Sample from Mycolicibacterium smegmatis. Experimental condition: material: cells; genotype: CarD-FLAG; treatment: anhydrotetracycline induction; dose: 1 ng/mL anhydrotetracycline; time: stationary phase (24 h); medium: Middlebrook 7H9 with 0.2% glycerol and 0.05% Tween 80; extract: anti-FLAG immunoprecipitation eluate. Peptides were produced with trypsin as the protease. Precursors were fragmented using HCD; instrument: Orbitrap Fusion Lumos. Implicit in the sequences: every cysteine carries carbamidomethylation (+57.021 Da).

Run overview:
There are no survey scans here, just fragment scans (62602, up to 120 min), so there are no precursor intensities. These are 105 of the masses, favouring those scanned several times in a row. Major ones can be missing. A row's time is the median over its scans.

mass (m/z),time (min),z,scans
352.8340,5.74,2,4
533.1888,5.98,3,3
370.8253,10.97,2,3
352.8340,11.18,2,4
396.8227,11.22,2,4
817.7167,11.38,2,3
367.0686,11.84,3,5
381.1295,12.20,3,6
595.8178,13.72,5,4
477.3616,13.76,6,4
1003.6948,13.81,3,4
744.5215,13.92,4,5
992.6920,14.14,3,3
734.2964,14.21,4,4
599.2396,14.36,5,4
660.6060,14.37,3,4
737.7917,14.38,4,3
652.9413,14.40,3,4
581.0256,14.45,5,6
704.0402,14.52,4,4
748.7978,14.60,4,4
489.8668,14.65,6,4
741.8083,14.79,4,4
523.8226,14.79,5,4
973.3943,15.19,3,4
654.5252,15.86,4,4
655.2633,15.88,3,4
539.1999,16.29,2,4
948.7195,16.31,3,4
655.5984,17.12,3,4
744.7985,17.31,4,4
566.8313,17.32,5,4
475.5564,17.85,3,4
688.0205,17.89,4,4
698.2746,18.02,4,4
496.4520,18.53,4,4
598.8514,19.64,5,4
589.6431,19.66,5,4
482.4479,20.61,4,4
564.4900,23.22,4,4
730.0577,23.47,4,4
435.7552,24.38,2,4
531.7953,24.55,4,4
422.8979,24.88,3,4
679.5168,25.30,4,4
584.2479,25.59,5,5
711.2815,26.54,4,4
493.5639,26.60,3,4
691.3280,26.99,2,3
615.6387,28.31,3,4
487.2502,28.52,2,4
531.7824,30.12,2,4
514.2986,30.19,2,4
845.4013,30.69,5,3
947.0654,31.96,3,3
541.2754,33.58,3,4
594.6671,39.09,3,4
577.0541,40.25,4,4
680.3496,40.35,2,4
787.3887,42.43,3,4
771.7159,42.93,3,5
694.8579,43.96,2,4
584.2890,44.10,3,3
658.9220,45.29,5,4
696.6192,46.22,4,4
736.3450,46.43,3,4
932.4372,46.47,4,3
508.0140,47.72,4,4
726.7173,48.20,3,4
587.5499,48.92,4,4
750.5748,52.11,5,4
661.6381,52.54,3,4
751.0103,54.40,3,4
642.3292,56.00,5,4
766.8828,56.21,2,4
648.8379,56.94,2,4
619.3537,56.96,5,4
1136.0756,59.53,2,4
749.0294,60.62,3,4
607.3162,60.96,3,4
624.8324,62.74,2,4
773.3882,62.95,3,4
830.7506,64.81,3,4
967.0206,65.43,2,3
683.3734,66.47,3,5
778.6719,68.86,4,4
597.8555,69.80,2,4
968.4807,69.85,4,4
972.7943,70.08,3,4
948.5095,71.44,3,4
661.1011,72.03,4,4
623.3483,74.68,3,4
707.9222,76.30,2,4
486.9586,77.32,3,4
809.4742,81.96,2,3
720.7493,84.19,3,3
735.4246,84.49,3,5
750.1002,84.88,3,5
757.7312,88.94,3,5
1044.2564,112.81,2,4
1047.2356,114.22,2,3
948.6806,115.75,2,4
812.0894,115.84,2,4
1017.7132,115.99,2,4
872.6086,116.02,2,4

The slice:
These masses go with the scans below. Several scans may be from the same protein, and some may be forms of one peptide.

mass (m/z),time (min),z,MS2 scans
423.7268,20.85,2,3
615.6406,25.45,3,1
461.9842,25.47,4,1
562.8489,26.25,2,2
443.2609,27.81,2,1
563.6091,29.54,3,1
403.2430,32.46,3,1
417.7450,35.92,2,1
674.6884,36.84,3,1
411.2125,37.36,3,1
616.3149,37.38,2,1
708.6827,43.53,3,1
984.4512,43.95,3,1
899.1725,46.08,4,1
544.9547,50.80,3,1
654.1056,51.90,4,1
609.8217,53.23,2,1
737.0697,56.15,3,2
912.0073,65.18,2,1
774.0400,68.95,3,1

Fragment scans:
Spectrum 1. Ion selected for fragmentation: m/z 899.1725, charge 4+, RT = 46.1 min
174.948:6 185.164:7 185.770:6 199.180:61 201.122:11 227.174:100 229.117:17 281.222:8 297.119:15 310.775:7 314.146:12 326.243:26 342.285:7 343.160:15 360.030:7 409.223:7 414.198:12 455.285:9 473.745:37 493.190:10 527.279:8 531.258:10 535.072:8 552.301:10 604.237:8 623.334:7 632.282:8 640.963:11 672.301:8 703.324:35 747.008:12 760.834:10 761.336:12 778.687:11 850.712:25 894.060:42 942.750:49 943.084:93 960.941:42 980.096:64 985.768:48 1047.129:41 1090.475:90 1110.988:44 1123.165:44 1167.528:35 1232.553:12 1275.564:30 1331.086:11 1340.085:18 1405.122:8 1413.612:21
Peptide call: ILVENAQFESEIDADAAKEDAASDDERTAAWGR
Confidence in the match: 90%
Source protein: ATP synthase epsilon chain (atpC, A0R1Z9)
Identified fragments:
409.223,y7++
473.745,y8++
531.258,y9++
632.282,y11++
703.324,y13++
760.834,y14++
1110.988,y21++
1167.528,y22++
778.687,y22+++
1275.564,y24++
850.712,y24+++
1340.085,y25++
1413.612,y26++
942.750,y26+++
1047.129,y29+++
1123.165,y31+++
227.174,b2
326.243,b3
455.285,b4
1331.086,y25-H2O++
552.301,b5-NH3
623.334,b6-NH3
199.180,a2
201.122,int VE-CO
229.117,int VE
314.146,int NAQ
343.160,int VEN
414.198,int VENA
493.190,int FESE
761.336,y14++ iso1
943.084,y26+++ iso1

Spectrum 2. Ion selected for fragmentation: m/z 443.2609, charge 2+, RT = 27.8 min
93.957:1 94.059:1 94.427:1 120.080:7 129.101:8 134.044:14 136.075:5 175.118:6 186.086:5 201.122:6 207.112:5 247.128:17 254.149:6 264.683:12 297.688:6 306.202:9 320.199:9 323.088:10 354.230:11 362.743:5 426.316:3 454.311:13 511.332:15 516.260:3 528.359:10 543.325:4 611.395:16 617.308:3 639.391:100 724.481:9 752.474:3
Peptide call: LRALGQID
Confidence in the match: 95%
Source protein: ATP synthase epsilon chain (atpC, A0R1Z9)
Identified fragments:
134.044,y1
247.128,y2
454.311,b4
511.332,b5
639.391,b6
320.199,b6++
752.474,b7
426.316,a4
611.395,a6
724.481,a7
186.086,int GQ

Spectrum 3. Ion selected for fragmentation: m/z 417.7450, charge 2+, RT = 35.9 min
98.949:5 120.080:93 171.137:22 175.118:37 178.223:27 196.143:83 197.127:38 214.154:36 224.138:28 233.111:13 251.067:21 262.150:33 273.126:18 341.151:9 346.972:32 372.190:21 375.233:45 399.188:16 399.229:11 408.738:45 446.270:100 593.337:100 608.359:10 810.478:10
Peptide call: QLFALSR
Confidence in the match: 90%
Source protein: Ethanolamine permease (MSMEI_1514, I7FYE4)
Identified fragments:
175.118,y1
262.150,y2
375.233,y3
446.270,y4
593.337,y5
224.138,b2-H2O
372.190,b3-NH3
214.154,a2
408.738,parent-H2O++
120.080,Imm-F

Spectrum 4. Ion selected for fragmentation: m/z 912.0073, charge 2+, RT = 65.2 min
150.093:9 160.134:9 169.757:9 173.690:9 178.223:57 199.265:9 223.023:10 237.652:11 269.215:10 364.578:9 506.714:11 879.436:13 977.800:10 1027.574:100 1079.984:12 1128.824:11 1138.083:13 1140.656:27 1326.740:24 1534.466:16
Peptide call: TGAGPIWIPDESIVVIR
Confidence in the match: 60%
Source protein: Export or membrane protein (MSMEI_2971, I7FD68), if the peptide is right
Identified fragments:
1027.574,y9
1140.656,y10
1326.740,y11

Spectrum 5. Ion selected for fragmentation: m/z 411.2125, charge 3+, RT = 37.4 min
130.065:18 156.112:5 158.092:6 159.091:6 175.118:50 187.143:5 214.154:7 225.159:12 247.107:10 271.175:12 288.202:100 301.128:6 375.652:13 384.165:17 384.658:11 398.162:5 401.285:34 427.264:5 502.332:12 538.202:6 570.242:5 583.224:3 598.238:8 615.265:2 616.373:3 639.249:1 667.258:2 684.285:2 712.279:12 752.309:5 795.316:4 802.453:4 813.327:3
Peptide call: EYHWNTLLR
Confidence in the match: 99%
Source protein: Nitrilase/cyanide hydratase and apolipoprotein N-acyltransferase (MSMEG_3347, A0QXL6)
Identified fragments:
175.118,y1
288.202,y2
401.285,y3
502.332,y4
616.373,y5
802.453,y6
158.092,y1-NH3
271.175,y2-NH3
598.238,b4-H2O
712.279,b5-H2O
813.327,b6-H2O
301.128,int YH
159.091,Imm-W

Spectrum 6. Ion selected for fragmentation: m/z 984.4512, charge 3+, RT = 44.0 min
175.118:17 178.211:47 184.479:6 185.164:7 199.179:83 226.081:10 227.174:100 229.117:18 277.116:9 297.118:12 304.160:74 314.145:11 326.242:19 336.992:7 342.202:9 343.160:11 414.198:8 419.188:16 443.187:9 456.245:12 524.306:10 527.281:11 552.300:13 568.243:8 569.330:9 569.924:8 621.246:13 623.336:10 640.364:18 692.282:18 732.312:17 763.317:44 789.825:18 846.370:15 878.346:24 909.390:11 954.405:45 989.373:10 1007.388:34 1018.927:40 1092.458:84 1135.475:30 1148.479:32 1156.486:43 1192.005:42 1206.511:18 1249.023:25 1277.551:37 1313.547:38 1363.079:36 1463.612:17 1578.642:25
Relative to scan 1, this peptide measures about 642.33 Da lighter. Recurring here: scan 1's b2 and b3. Shifted by that mass, divided by the ion's charge: that scan's y21++ to 789.825 (y15++ here), y22++ to 846.370 (y16++ here), y24++ to 954.405 (y18++ here), y25++ to 1018.927 (y19++ here), y26++ to 1092.458 (y20++ here).
Peptide call: ILVENAQFESEIDADAAKEDAASDDER
Confidence in the match: 99%
Source protein: ATP synthase epsilon chain (atpC, A0R1Z9)
Identified fragments:
175.118,y1
304.160,y2
419.188,y3
621.246,y5
692.282,y6
763.317,y7
878.346,y8
1007.388,y9
1135.475,y10
568.243,y10++
1206.511,y11
1277.551,y12
1463.612,y14
732.312,y14++
1578.642,y15
789.825,y15++
846.370,y16++
954.405,y18++
1018.927,y19++
1092.458,y20++
1156.486,y21++
1192.005,y22++
1249.023,y23++
1313.547,y24++
1363.079,y25++
227.174,b2
326.242,b3
569.330,b5
640.364,b6
989.373,y9-H2O
552.300,b5-NH3
623.336,b6-NH3
199.179,a2
229.117,int VE
277.116,int FE
314.145,int NAQ
342.202,int LVE
343.160,int VEN
414.198,int VENA
443.187,int ENAQ
456.245,int LVEN

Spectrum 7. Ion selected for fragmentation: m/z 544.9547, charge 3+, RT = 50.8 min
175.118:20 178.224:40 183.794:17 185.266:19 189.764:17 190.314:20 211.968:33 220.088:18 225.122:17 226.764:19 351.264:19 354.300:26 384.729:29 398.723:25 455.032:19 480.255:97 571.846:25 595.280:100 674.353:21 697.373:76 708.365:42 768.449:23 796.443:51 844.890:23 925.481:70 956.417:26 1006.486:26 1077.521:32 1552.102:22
Peptide call: WRLPSGVEIDTGFR
Confidence in the match: 90%
Source protein: Export or membrane protein (MSMEI_2971, I7FD68)
Identified fragments:
175.118,y1
480.255,y4
595.280,y5
708.365,y6
697.373,b6
796.443,b7
398.723,b7++
925.481,b8
768.449,a7

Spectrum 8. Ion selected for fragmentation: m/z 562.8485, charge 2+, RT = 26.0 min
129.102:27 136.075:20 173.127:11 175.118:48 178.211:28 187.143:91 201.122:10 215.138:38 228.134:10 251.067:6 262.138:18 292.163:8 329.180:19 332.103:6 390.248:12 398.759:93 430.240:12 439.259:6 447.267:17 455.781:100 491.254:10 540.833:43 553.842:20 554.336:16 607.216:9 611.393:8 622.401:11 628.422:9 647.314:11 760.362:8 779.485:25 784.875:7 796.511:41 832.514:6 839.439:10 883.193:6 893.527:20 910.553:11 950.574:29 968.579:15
Peptide call: TINPALALRR
Confidence in the match: 90%
Source protein: Nitrilase/cyanide hydratase and apolipoprotein N-acyltransferase (MSMEG_3347, A0QXL6)
Identified fragments:
175.118,y1
628.422,y5
796.511,y7
398.759,y7++
910.553,y8
455.781,y8++
215.138,b2
329.180,b3
950.574,b9
611.393,y5-NH3
779.485,y7-NH3
390.248,y7-NH3++
893.527,y8-NH3
447.267,y8-NH3++
187.143,a2
553.842,parent-H2O++
554.336,parent-NH3++
228.134,int IN
622.401,int PALALR

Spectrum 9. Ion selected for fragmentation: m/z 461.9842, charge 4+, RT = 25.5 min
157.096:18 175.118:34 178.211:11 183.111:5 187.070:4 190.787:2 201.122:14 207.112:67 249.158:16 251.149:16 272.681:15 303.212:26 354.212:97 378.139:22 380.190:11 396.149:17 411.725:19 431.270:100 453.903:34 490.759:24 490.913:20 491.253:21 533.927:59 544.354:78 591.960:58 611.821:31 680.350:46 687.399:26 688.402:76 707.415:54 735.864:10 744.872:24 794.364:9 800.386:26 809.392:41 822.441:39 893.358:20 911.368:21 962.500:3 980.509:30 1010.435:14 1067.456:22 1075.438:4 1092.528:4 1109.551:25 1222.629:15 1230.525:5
Peptide call: AGVEEHLESADYLQKR
Confidence in the match: 99%
Source protein: Ethanolamine permease (MSMEI_1514, I7FYE4)
Identified fragments:
175.118,y1
303.212,y2
431.270,y3
544.354,y4
272.681,y4++
707.415,y5
354.212,y5++
822.441,y6
411.725,y6++
980.509,y8
490.759,y8++
1109.551,y9
1222.629,y10
611.821,y10++
680.350,y11++
453.903,y11+++
744.872,y12++
809.392,y13++
591.960,y15+++
962.500,y8-H2O
1092.528,y9-NH3
735.864,y12-H2O++
800.386,y13-H2O++
157.096,int GV
187.070,int AD
251.149,int HL
378.139,int EEH-H2O
380.190,int EHL
396.149,int EEH

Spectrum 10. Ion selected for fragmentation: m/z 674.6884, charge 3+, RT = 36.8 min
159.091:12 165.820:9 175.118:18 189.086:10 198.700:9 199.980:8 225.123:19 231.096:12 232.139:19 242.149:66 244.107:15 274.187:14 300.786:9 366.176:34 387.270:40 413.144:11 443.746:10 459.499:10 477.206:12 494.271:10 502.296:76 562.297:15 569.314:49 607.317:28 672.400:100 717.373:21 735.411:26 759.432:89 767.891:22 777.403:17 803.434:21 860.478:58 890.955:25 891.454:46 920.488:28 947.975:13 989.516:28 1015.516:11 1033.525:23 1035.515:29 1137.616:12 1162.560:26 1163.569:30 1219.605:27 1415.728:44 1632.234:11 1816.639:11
Peptide call: LQVEHPVTEETSGIDLVR
Confidence in the match: 99%
Source protein: Biotin-dependent acyl-coenzyme A carboxylase alpha3 subunit (accA3, I7G6G9)
Identified fragments:
175.118,y1
274.187,y2
387.270,y3
502.296,y4
672.400,y6
759.432,y7
860.478,y8
989.516,y9
1219.605,y11
1415.728,y13
890.955,y16++
242.149,b2
607.317,b5
803.434,b7
1033.525,b9
1162.560,b10
767.891,y14-H2O++
225.123,b2-NH3
1015.516,b9-H2O
189.086,int TS
231.096,int TE
366.176,int VEH
891.454,y16++ iso1
1163.569,b10 iso1

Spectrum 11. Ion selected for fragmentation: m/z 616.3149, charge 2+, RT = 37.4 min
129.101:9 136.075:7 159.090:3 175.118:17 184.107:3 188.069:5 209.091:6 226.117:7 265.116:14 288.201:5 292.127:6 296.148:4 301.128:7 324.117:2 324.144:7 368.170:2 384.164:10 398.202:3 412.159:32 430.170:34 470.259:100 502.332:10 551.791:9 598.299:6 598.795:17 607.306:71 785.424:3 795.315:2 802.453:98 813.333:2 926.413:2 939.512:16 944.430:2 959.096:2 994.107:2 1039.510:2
The same neutral mass as scan 5, in a different charge state and at about the same time. Shared peaks include that scan's y1, y2, y4 and y6.
Peptide call: EYHWNTLLR
Confidence in the match: 99%
Source protein: Nitrilase/cyanide hydratase and apolipoprotein N-acyltransferase (MSMEG_3347, A0QXL6)
Identified fragments:
175.118,y1
288.201,y2
502.332,y4
802.453,y6
939.512,y7
470.259,y7++
551.791,y8++
430.170,b3
944.430,b7
785.424,y6-NH3
412.159,b3-H2O
813.333,b6-H2O
926.413,b7-H2O
265.116,a2
607.306,parent-H2O++
296.148,int HW-CO
301.128,int YH
324.144,int HW
136.075,Imm-Y
159.090,Imm-W

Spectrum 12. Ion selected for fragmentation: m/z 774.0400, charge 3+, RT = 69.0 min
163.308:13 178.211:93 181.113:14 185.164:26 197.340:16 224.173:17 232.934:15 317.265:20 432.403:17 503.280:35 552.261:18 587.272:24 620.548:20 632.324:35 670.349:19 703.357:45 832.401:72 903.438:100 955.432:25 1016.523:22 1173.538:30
Peptide call: LVANSPDEEFAMLAEAENELK
Confidence in the match: 90%
Source protein: Ethanolamine permease (MSMEI_1514, I7FYE4)
Identified fragments:
503.280,y4
632.324,y5
703.357,y6
832.401,y7
903.438,y8
1016.523,y9
955.432,b9
1173.538,b11
185.164,a2

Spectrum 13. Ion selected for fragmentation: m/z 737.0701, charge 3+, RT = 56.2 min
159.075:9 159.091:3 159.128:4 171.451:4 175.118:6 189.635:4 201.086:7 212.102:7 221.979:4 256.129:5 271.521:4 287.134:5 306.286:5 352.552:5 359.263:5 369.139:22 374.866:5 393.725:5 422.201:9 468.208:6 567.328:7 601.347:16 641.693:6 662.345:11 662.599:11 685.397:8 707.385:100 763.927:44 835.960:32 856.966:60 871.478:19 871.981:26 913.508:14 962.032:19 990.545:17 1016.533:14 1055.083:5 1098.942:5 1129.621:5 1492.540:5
Peptide call: TGAGPIWIPDESIVVIRTER
Confidence in the match: 90%
Source protein: Export or membrane protein (MSMEI_2971, I7FD68)
Identified fragments:
175.118,y1
601.347,y10++
707.385,y12++
763.927,y13++
856.966,y14++
913.508,y15++
962.032,y16++
990.545,y17++
159.075,b2
287.134,b4
212.102,b3-H2O
159.091,Imm-W

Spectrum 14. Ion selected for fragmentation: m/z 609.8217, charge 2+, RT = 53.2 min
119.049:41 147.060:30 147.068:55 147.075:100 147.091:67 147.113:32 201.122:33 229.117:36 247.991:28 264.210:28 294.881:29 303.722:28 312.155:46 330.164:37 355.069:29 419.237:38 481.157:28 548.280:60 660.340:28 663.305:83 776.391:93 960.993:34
Peptide call: IDTLLDEFPR
Confidence in the match: 99%
Source protein: ABC-type transport system ATP-binding protein I (MSMEG_1217, A0QRS1)
Identified fragments:
419.237,y3
548.280,y4
663.305,y5
776.391,y6
229.117,b2
330.164,b3
312.155,b3-H2O
201.122,a2

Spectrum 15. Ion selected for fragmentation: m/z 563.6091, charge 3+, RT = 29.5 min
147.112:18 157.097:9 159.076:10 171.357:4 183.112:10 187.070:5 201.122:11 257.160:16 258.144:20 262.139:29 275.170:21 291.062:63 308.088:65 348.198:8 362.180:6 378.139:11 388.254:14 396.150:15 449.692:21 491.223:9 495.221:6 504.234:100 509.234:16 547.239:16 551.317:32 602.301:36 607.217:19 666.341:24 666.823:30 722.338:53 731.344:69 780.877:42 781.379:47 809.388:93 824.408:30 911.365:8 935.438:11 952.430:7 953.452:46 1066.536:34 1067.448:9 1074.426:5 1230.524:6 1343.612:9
Relative to scan 9, this peptide measures about 156.10 Da lighter. Moved by the same mass: that scan's y2 to 147.112 (y1 here), y3 to 275.170 (y2 here), y4 to 388.254 (y3 here), y5 to 551.317 (y4 here), y6 to 666.341 (y5 here).
Peptide call: AGVEEHLESADYLQK
Confidence in the match: 99%
Source protein: Ethanolamine permease (MSMEI_1514, I7FYE4)
Identified fragments:
147.112,y1
275.170,y2
388.254,y3
551.317,y4
666.341,y5
824.408,y7
953.452,y8
1066.536,y9
602.301,y10++
666.823,y11++
731.344,y12++
780.877,y13++
809.388,y14++
952.430,b9
257.160,y2-H2O
258.144,y2-NH3
935.438,y8-H2O
722.338,y12-H2O++
157.097,int GV
159.076,int SA
187.070,int AD
378.139,int EEH-H2O
396.150,int EEH
495.221,int VEEH
509.234,int EEHL
781.379,y13++ iso1

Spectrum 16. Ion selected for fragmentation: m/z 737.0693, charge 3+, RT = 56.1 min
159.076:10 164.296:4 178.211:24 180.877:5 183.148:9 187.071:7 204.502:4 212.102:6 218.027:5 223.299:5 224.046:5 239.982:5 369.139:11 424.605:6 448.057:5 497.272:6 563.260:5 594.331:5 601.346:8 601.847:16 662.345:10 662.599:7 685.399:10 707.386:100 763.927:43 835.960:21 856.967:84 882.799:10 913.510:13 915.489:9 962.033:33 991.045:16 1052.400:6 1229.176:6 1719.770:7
Same precursor as scan 13 and at about the same time. The peaks in common include scan 13's b2, y10++, y12++, y13++, y14++, y15++ and y16++.
Peptide call: TGAGPIWIPDESIVVIRTER
Confidence in the match: 90%
Source protein: Export or membrane protein (MSMEI_2971, I7FD68)
Identified fragments:
601.346,y10++
707.386,y12++
763.927,y13++
856.967,y14++
913.510,y15++
962.033,y16++
159.076,b2
497.272,b6
212.102,b3-H2O

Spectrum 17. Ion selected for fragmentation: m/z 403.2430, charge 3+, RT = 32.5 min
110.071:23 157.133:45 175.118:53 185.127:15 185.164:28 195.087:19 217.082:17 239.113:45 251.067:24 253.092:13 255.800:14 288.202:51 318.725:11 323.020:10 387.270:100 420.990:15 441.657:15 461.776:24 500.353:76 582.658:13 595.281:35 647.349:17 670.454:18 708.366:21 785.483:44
Peptide call: ALTHDGILVIR
Confidence in the match: 99%
Source protein: Export or membrane protein (MSMEI_2971, I7FD68)
Identified fragments:
175.118,y1
288.202,y2
387.270,y3
500.353,y4
670.454,y6
785.483,y7
461.776,y8++
185.127,b2
595.281,b6
708.366,b7
157.133,a2
239.113,int TH
253.092,int HD
110.071,Imm-H

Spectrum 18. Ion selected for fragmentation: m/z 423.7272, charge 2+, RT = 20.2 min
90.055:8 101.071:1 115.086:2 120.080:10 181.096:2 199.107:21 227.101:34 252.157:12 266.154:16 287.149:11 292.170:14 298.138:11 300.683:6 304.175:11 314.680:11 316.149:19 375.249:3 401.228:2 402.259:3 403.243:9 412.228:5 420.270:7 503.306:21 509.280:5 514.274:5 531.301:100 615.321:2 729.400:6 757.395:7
Peptide call: FRVQPEA
Confidence in the match: 98%
Source protein: Nitrilase/cyanide hydratase and apolipoprotein N-acyltransferase (MSMEG_3347, A0QXL6)
Identified fragments:
90.055,y1
316.149,y3
304.175,b2
403.243,b3
531.301,b4
266.154,b4++
314.680,b5++
757.395,b6
298.138,y3-H2O
287.149,b2-NH3
514.274,b4-NH3
375.249,a3
503.306,a4
729.400,a6
199.107,int PE-CO
227.101,int PE
101.071,Imm-Q
120.080,Imm-F

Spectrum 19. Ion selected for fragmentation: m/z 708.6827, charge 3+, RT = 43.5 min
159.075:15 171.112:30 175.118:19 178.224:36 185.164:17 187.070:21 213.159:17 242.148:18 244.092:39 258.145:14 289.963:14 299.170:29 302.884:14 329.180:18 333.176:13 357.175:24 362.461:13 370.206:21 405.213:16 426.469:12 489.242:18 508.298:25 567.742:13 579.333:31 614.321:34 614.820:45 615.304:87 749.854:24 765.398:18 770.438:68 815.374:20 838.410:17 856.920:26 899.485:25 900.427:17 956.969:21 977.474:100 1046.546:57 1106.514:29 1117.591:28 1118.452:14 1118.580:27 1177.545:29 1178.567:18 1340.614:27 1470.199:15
Peptide call: DAGLASVAVYAEPDADAPHVR
Confidence in the match: 99%
Source protein: Biotin-dependent acyl-coenzyme A carboxylase alpha3 subunit (accA3, I7G6G9)
Identified fragments:
175.118,y1
508.298,y4
579.333,y5
765.398,y7
977.474,y9
489.242,y9++
1106.514,y10
1177.545,y11
1340.614,y12
187.070,b2
244.092,b3
357.175,b4
159.075,a2
329.180,a4
242.148,int AGL
258.145,int ASV
405.213,int AVYA

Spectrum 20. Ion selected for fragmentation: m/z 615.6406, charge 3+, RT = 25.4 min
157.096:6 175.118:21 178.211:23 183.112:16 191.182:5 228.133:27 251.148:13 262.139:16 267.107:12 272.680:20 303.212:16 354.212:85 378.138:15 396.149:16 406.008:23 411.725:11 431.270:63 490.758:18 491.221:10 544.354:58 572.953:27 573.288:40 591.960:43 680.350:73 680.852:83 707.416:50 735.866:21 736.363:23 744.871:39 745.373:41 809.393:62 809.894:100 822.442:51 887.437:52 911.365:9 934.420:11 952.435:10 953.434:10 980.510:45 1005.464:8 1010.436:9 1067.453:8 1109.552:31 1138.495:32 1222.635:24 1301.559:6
The same neutral mass as scan 9, at another charge and at about the same time. The peaks in common include that scan's y8, y8++, y9, y10, y11++, y12++, y13++ and y15+++.
Peptide call: AGVEEHLESADYLQKR
Confidence in the match: 99%
Source protein: Ethanolamine permease (MSMEI_1514, I7FYE4)
Identified fragments:
175.118,y1
303.212,y2
431.270,y3
544.354,y4
272.680,y4++
707.416,y5
354.212,y5++
822.442,y6
411.725,y6++
980.510,y8
490.758,y8++
1109.552,y9
1222.635,y10
680.350,y11++
744.871,y12++
809.393,y13++
572.953,y14+++
887.437,y15++
591.960,y15+++
228.133,b3
736.363,b7
952.435,b9
1138.495,b11
1301.559,b12
735.866,y12-H2O++
934.420,b9-H2O
1005.464,b10-H2O
157.096,int GV
251.148,int HL
267.107,int EH
378.138,int EEH-H2O
396.149,int EEH
573.288,y14+++ iso1
680.852,y11++ iso1
745.373,y12++ iso1
809.894,y13++ iso1
953.434,b9 iso1

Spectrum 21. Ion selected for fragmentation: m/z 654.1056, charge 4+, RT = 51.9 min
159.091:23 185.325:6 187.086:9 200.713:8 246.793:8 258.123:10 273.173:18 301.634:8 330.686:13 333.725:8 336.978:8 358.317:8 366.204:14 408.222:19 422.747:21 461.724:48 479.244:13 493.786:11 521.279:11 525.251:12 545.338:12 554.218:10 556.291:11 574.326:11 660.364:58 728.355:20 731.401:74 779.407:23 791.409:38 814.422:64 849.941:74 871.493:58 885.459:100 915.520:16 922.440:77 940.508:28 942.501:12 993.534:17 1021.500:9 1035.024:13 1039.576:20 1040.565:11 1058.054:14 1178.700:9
Peptide call: HGPRQPRPVHLDHELLALDVEGK
Confidence in the match: 60%
Source protein: Uncharacterized protein (MSMEI_4097, I7FGL1), if the peptide is right
Identified fragments:
660.364,y6
330.686,y6++
731.401,y7
366.204,y7++
422.747,y8++

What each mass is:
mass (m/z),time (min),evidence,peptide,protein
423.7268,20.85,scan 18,FRVQPEA,Nitrilase/cyanide hydratase and apolipoprotein N-acyltransferase (A0QXL6)
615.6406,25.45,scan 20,AGVEEHLESADYLQKR,Ethanolamine permease (I7FYE4)
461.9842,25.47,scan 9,AGVEEHLESADYLQKR,Ethanolamine permease (I7FYE4)
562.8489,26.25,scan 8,TINPALALRR,Nitrilase/cyanide hydratase and apolipoprotein N-acyltransferase (A0QXL6)
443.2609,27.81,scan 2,LRALGQID,atpC
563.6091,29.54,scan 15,AGVEEHLESADYLQK,Ethanolamine permease (I7FYE4)
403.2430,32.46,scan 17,ALTHDGILVIR,Export or membrane protein (I7FD68)
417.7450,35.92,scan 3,QLFALSR,Ethanolamine permease (I7FYE4)
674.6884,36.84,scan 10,LQVEHPVTEETSGIDLVR,accA3
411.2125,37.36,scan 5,EYHWNTLLR,Nitrilase/cyanide hydratase and apolipoprotein N-acyltransferase (A0QXL6)
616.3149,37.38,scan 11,EYHWNTLLR,Nitrilase/cyanide hydratase and apolipoprotein N-acyltransferase (A0QXL6)
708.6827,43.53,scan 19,DAGLASVAVYAEPDADAPHVR,accA3
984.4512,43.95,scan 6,ILVENAQFESEIDADAAKEDAASDDER,atpC
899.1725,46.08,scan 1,ILVENAQFESEIDADAAKEDAASDDERTAAWGR,atpC
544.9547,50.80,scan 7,WRLPSGVEIDTGFR,Export or membrane protein (I7FD68)
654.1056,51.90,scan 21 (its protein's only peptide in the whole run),HGPRQPRPVHLDHELLALDVEGK (uncertain),"Uncharacterized protein (I7FGL1), if the peptide is right (rests on one peptide)"
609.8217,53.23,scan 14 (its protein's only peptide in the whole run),IDTLLDEFPR,ABC-type transport system ATP-binding protein I (A0QRS1) (rests on one peptide)
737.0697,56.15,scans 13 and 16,TGAGPIWIPDESIVVIRTER,Export or membrane protein (I7FD68)
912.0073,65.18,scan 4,TGAGPIWIPDESIVVIR (uncertain),"Export or membrane protein (I7FD68), if the peptide is right"
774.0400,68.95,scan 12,LVANSPDEEFAMLAEAENELK,Ethanolamine permease (I7FYE4)

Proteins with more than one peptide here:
- Scans 1, 2 and 6: 3 peptides of ATP synthase epsilon chain (atpC, A0R1Z9). These scans cover residues 79-111 and 114-121 of its 121 residues.
- Scans 3, 9, 12, 15 and 20: 4 peptides of Ethanolamine permease (MSMEI_1514, I7FYE4). These scans cover residues 50-65, 366-372 and 498-518 of its 518 residues.
- Scans 5, 8, 11 and 18: 3 peptides of Nitrilase/cyanide hydratase and apolipoprotein N-acyltransferase (MSMEG_3347, A0QXL6). These scans cover residues 183-191 and 249-265 of its 265 residues.
- Scans 7, 13, 16 and 17: 3 peptides of Export or membrane protein (MSMEI_2971, I7FD68). These scans cover residues 102-121 and 127-151 of its 166 residues. Scan 4 may belong here too.
- Scans 10 and 19: 2 peptides of Biotin-dependent acyl-coenzyme A carboxylase alpha3 subunit (accA3, I7G6G9). These scans cover residues 30-50 and 300-317 of its 598 residues.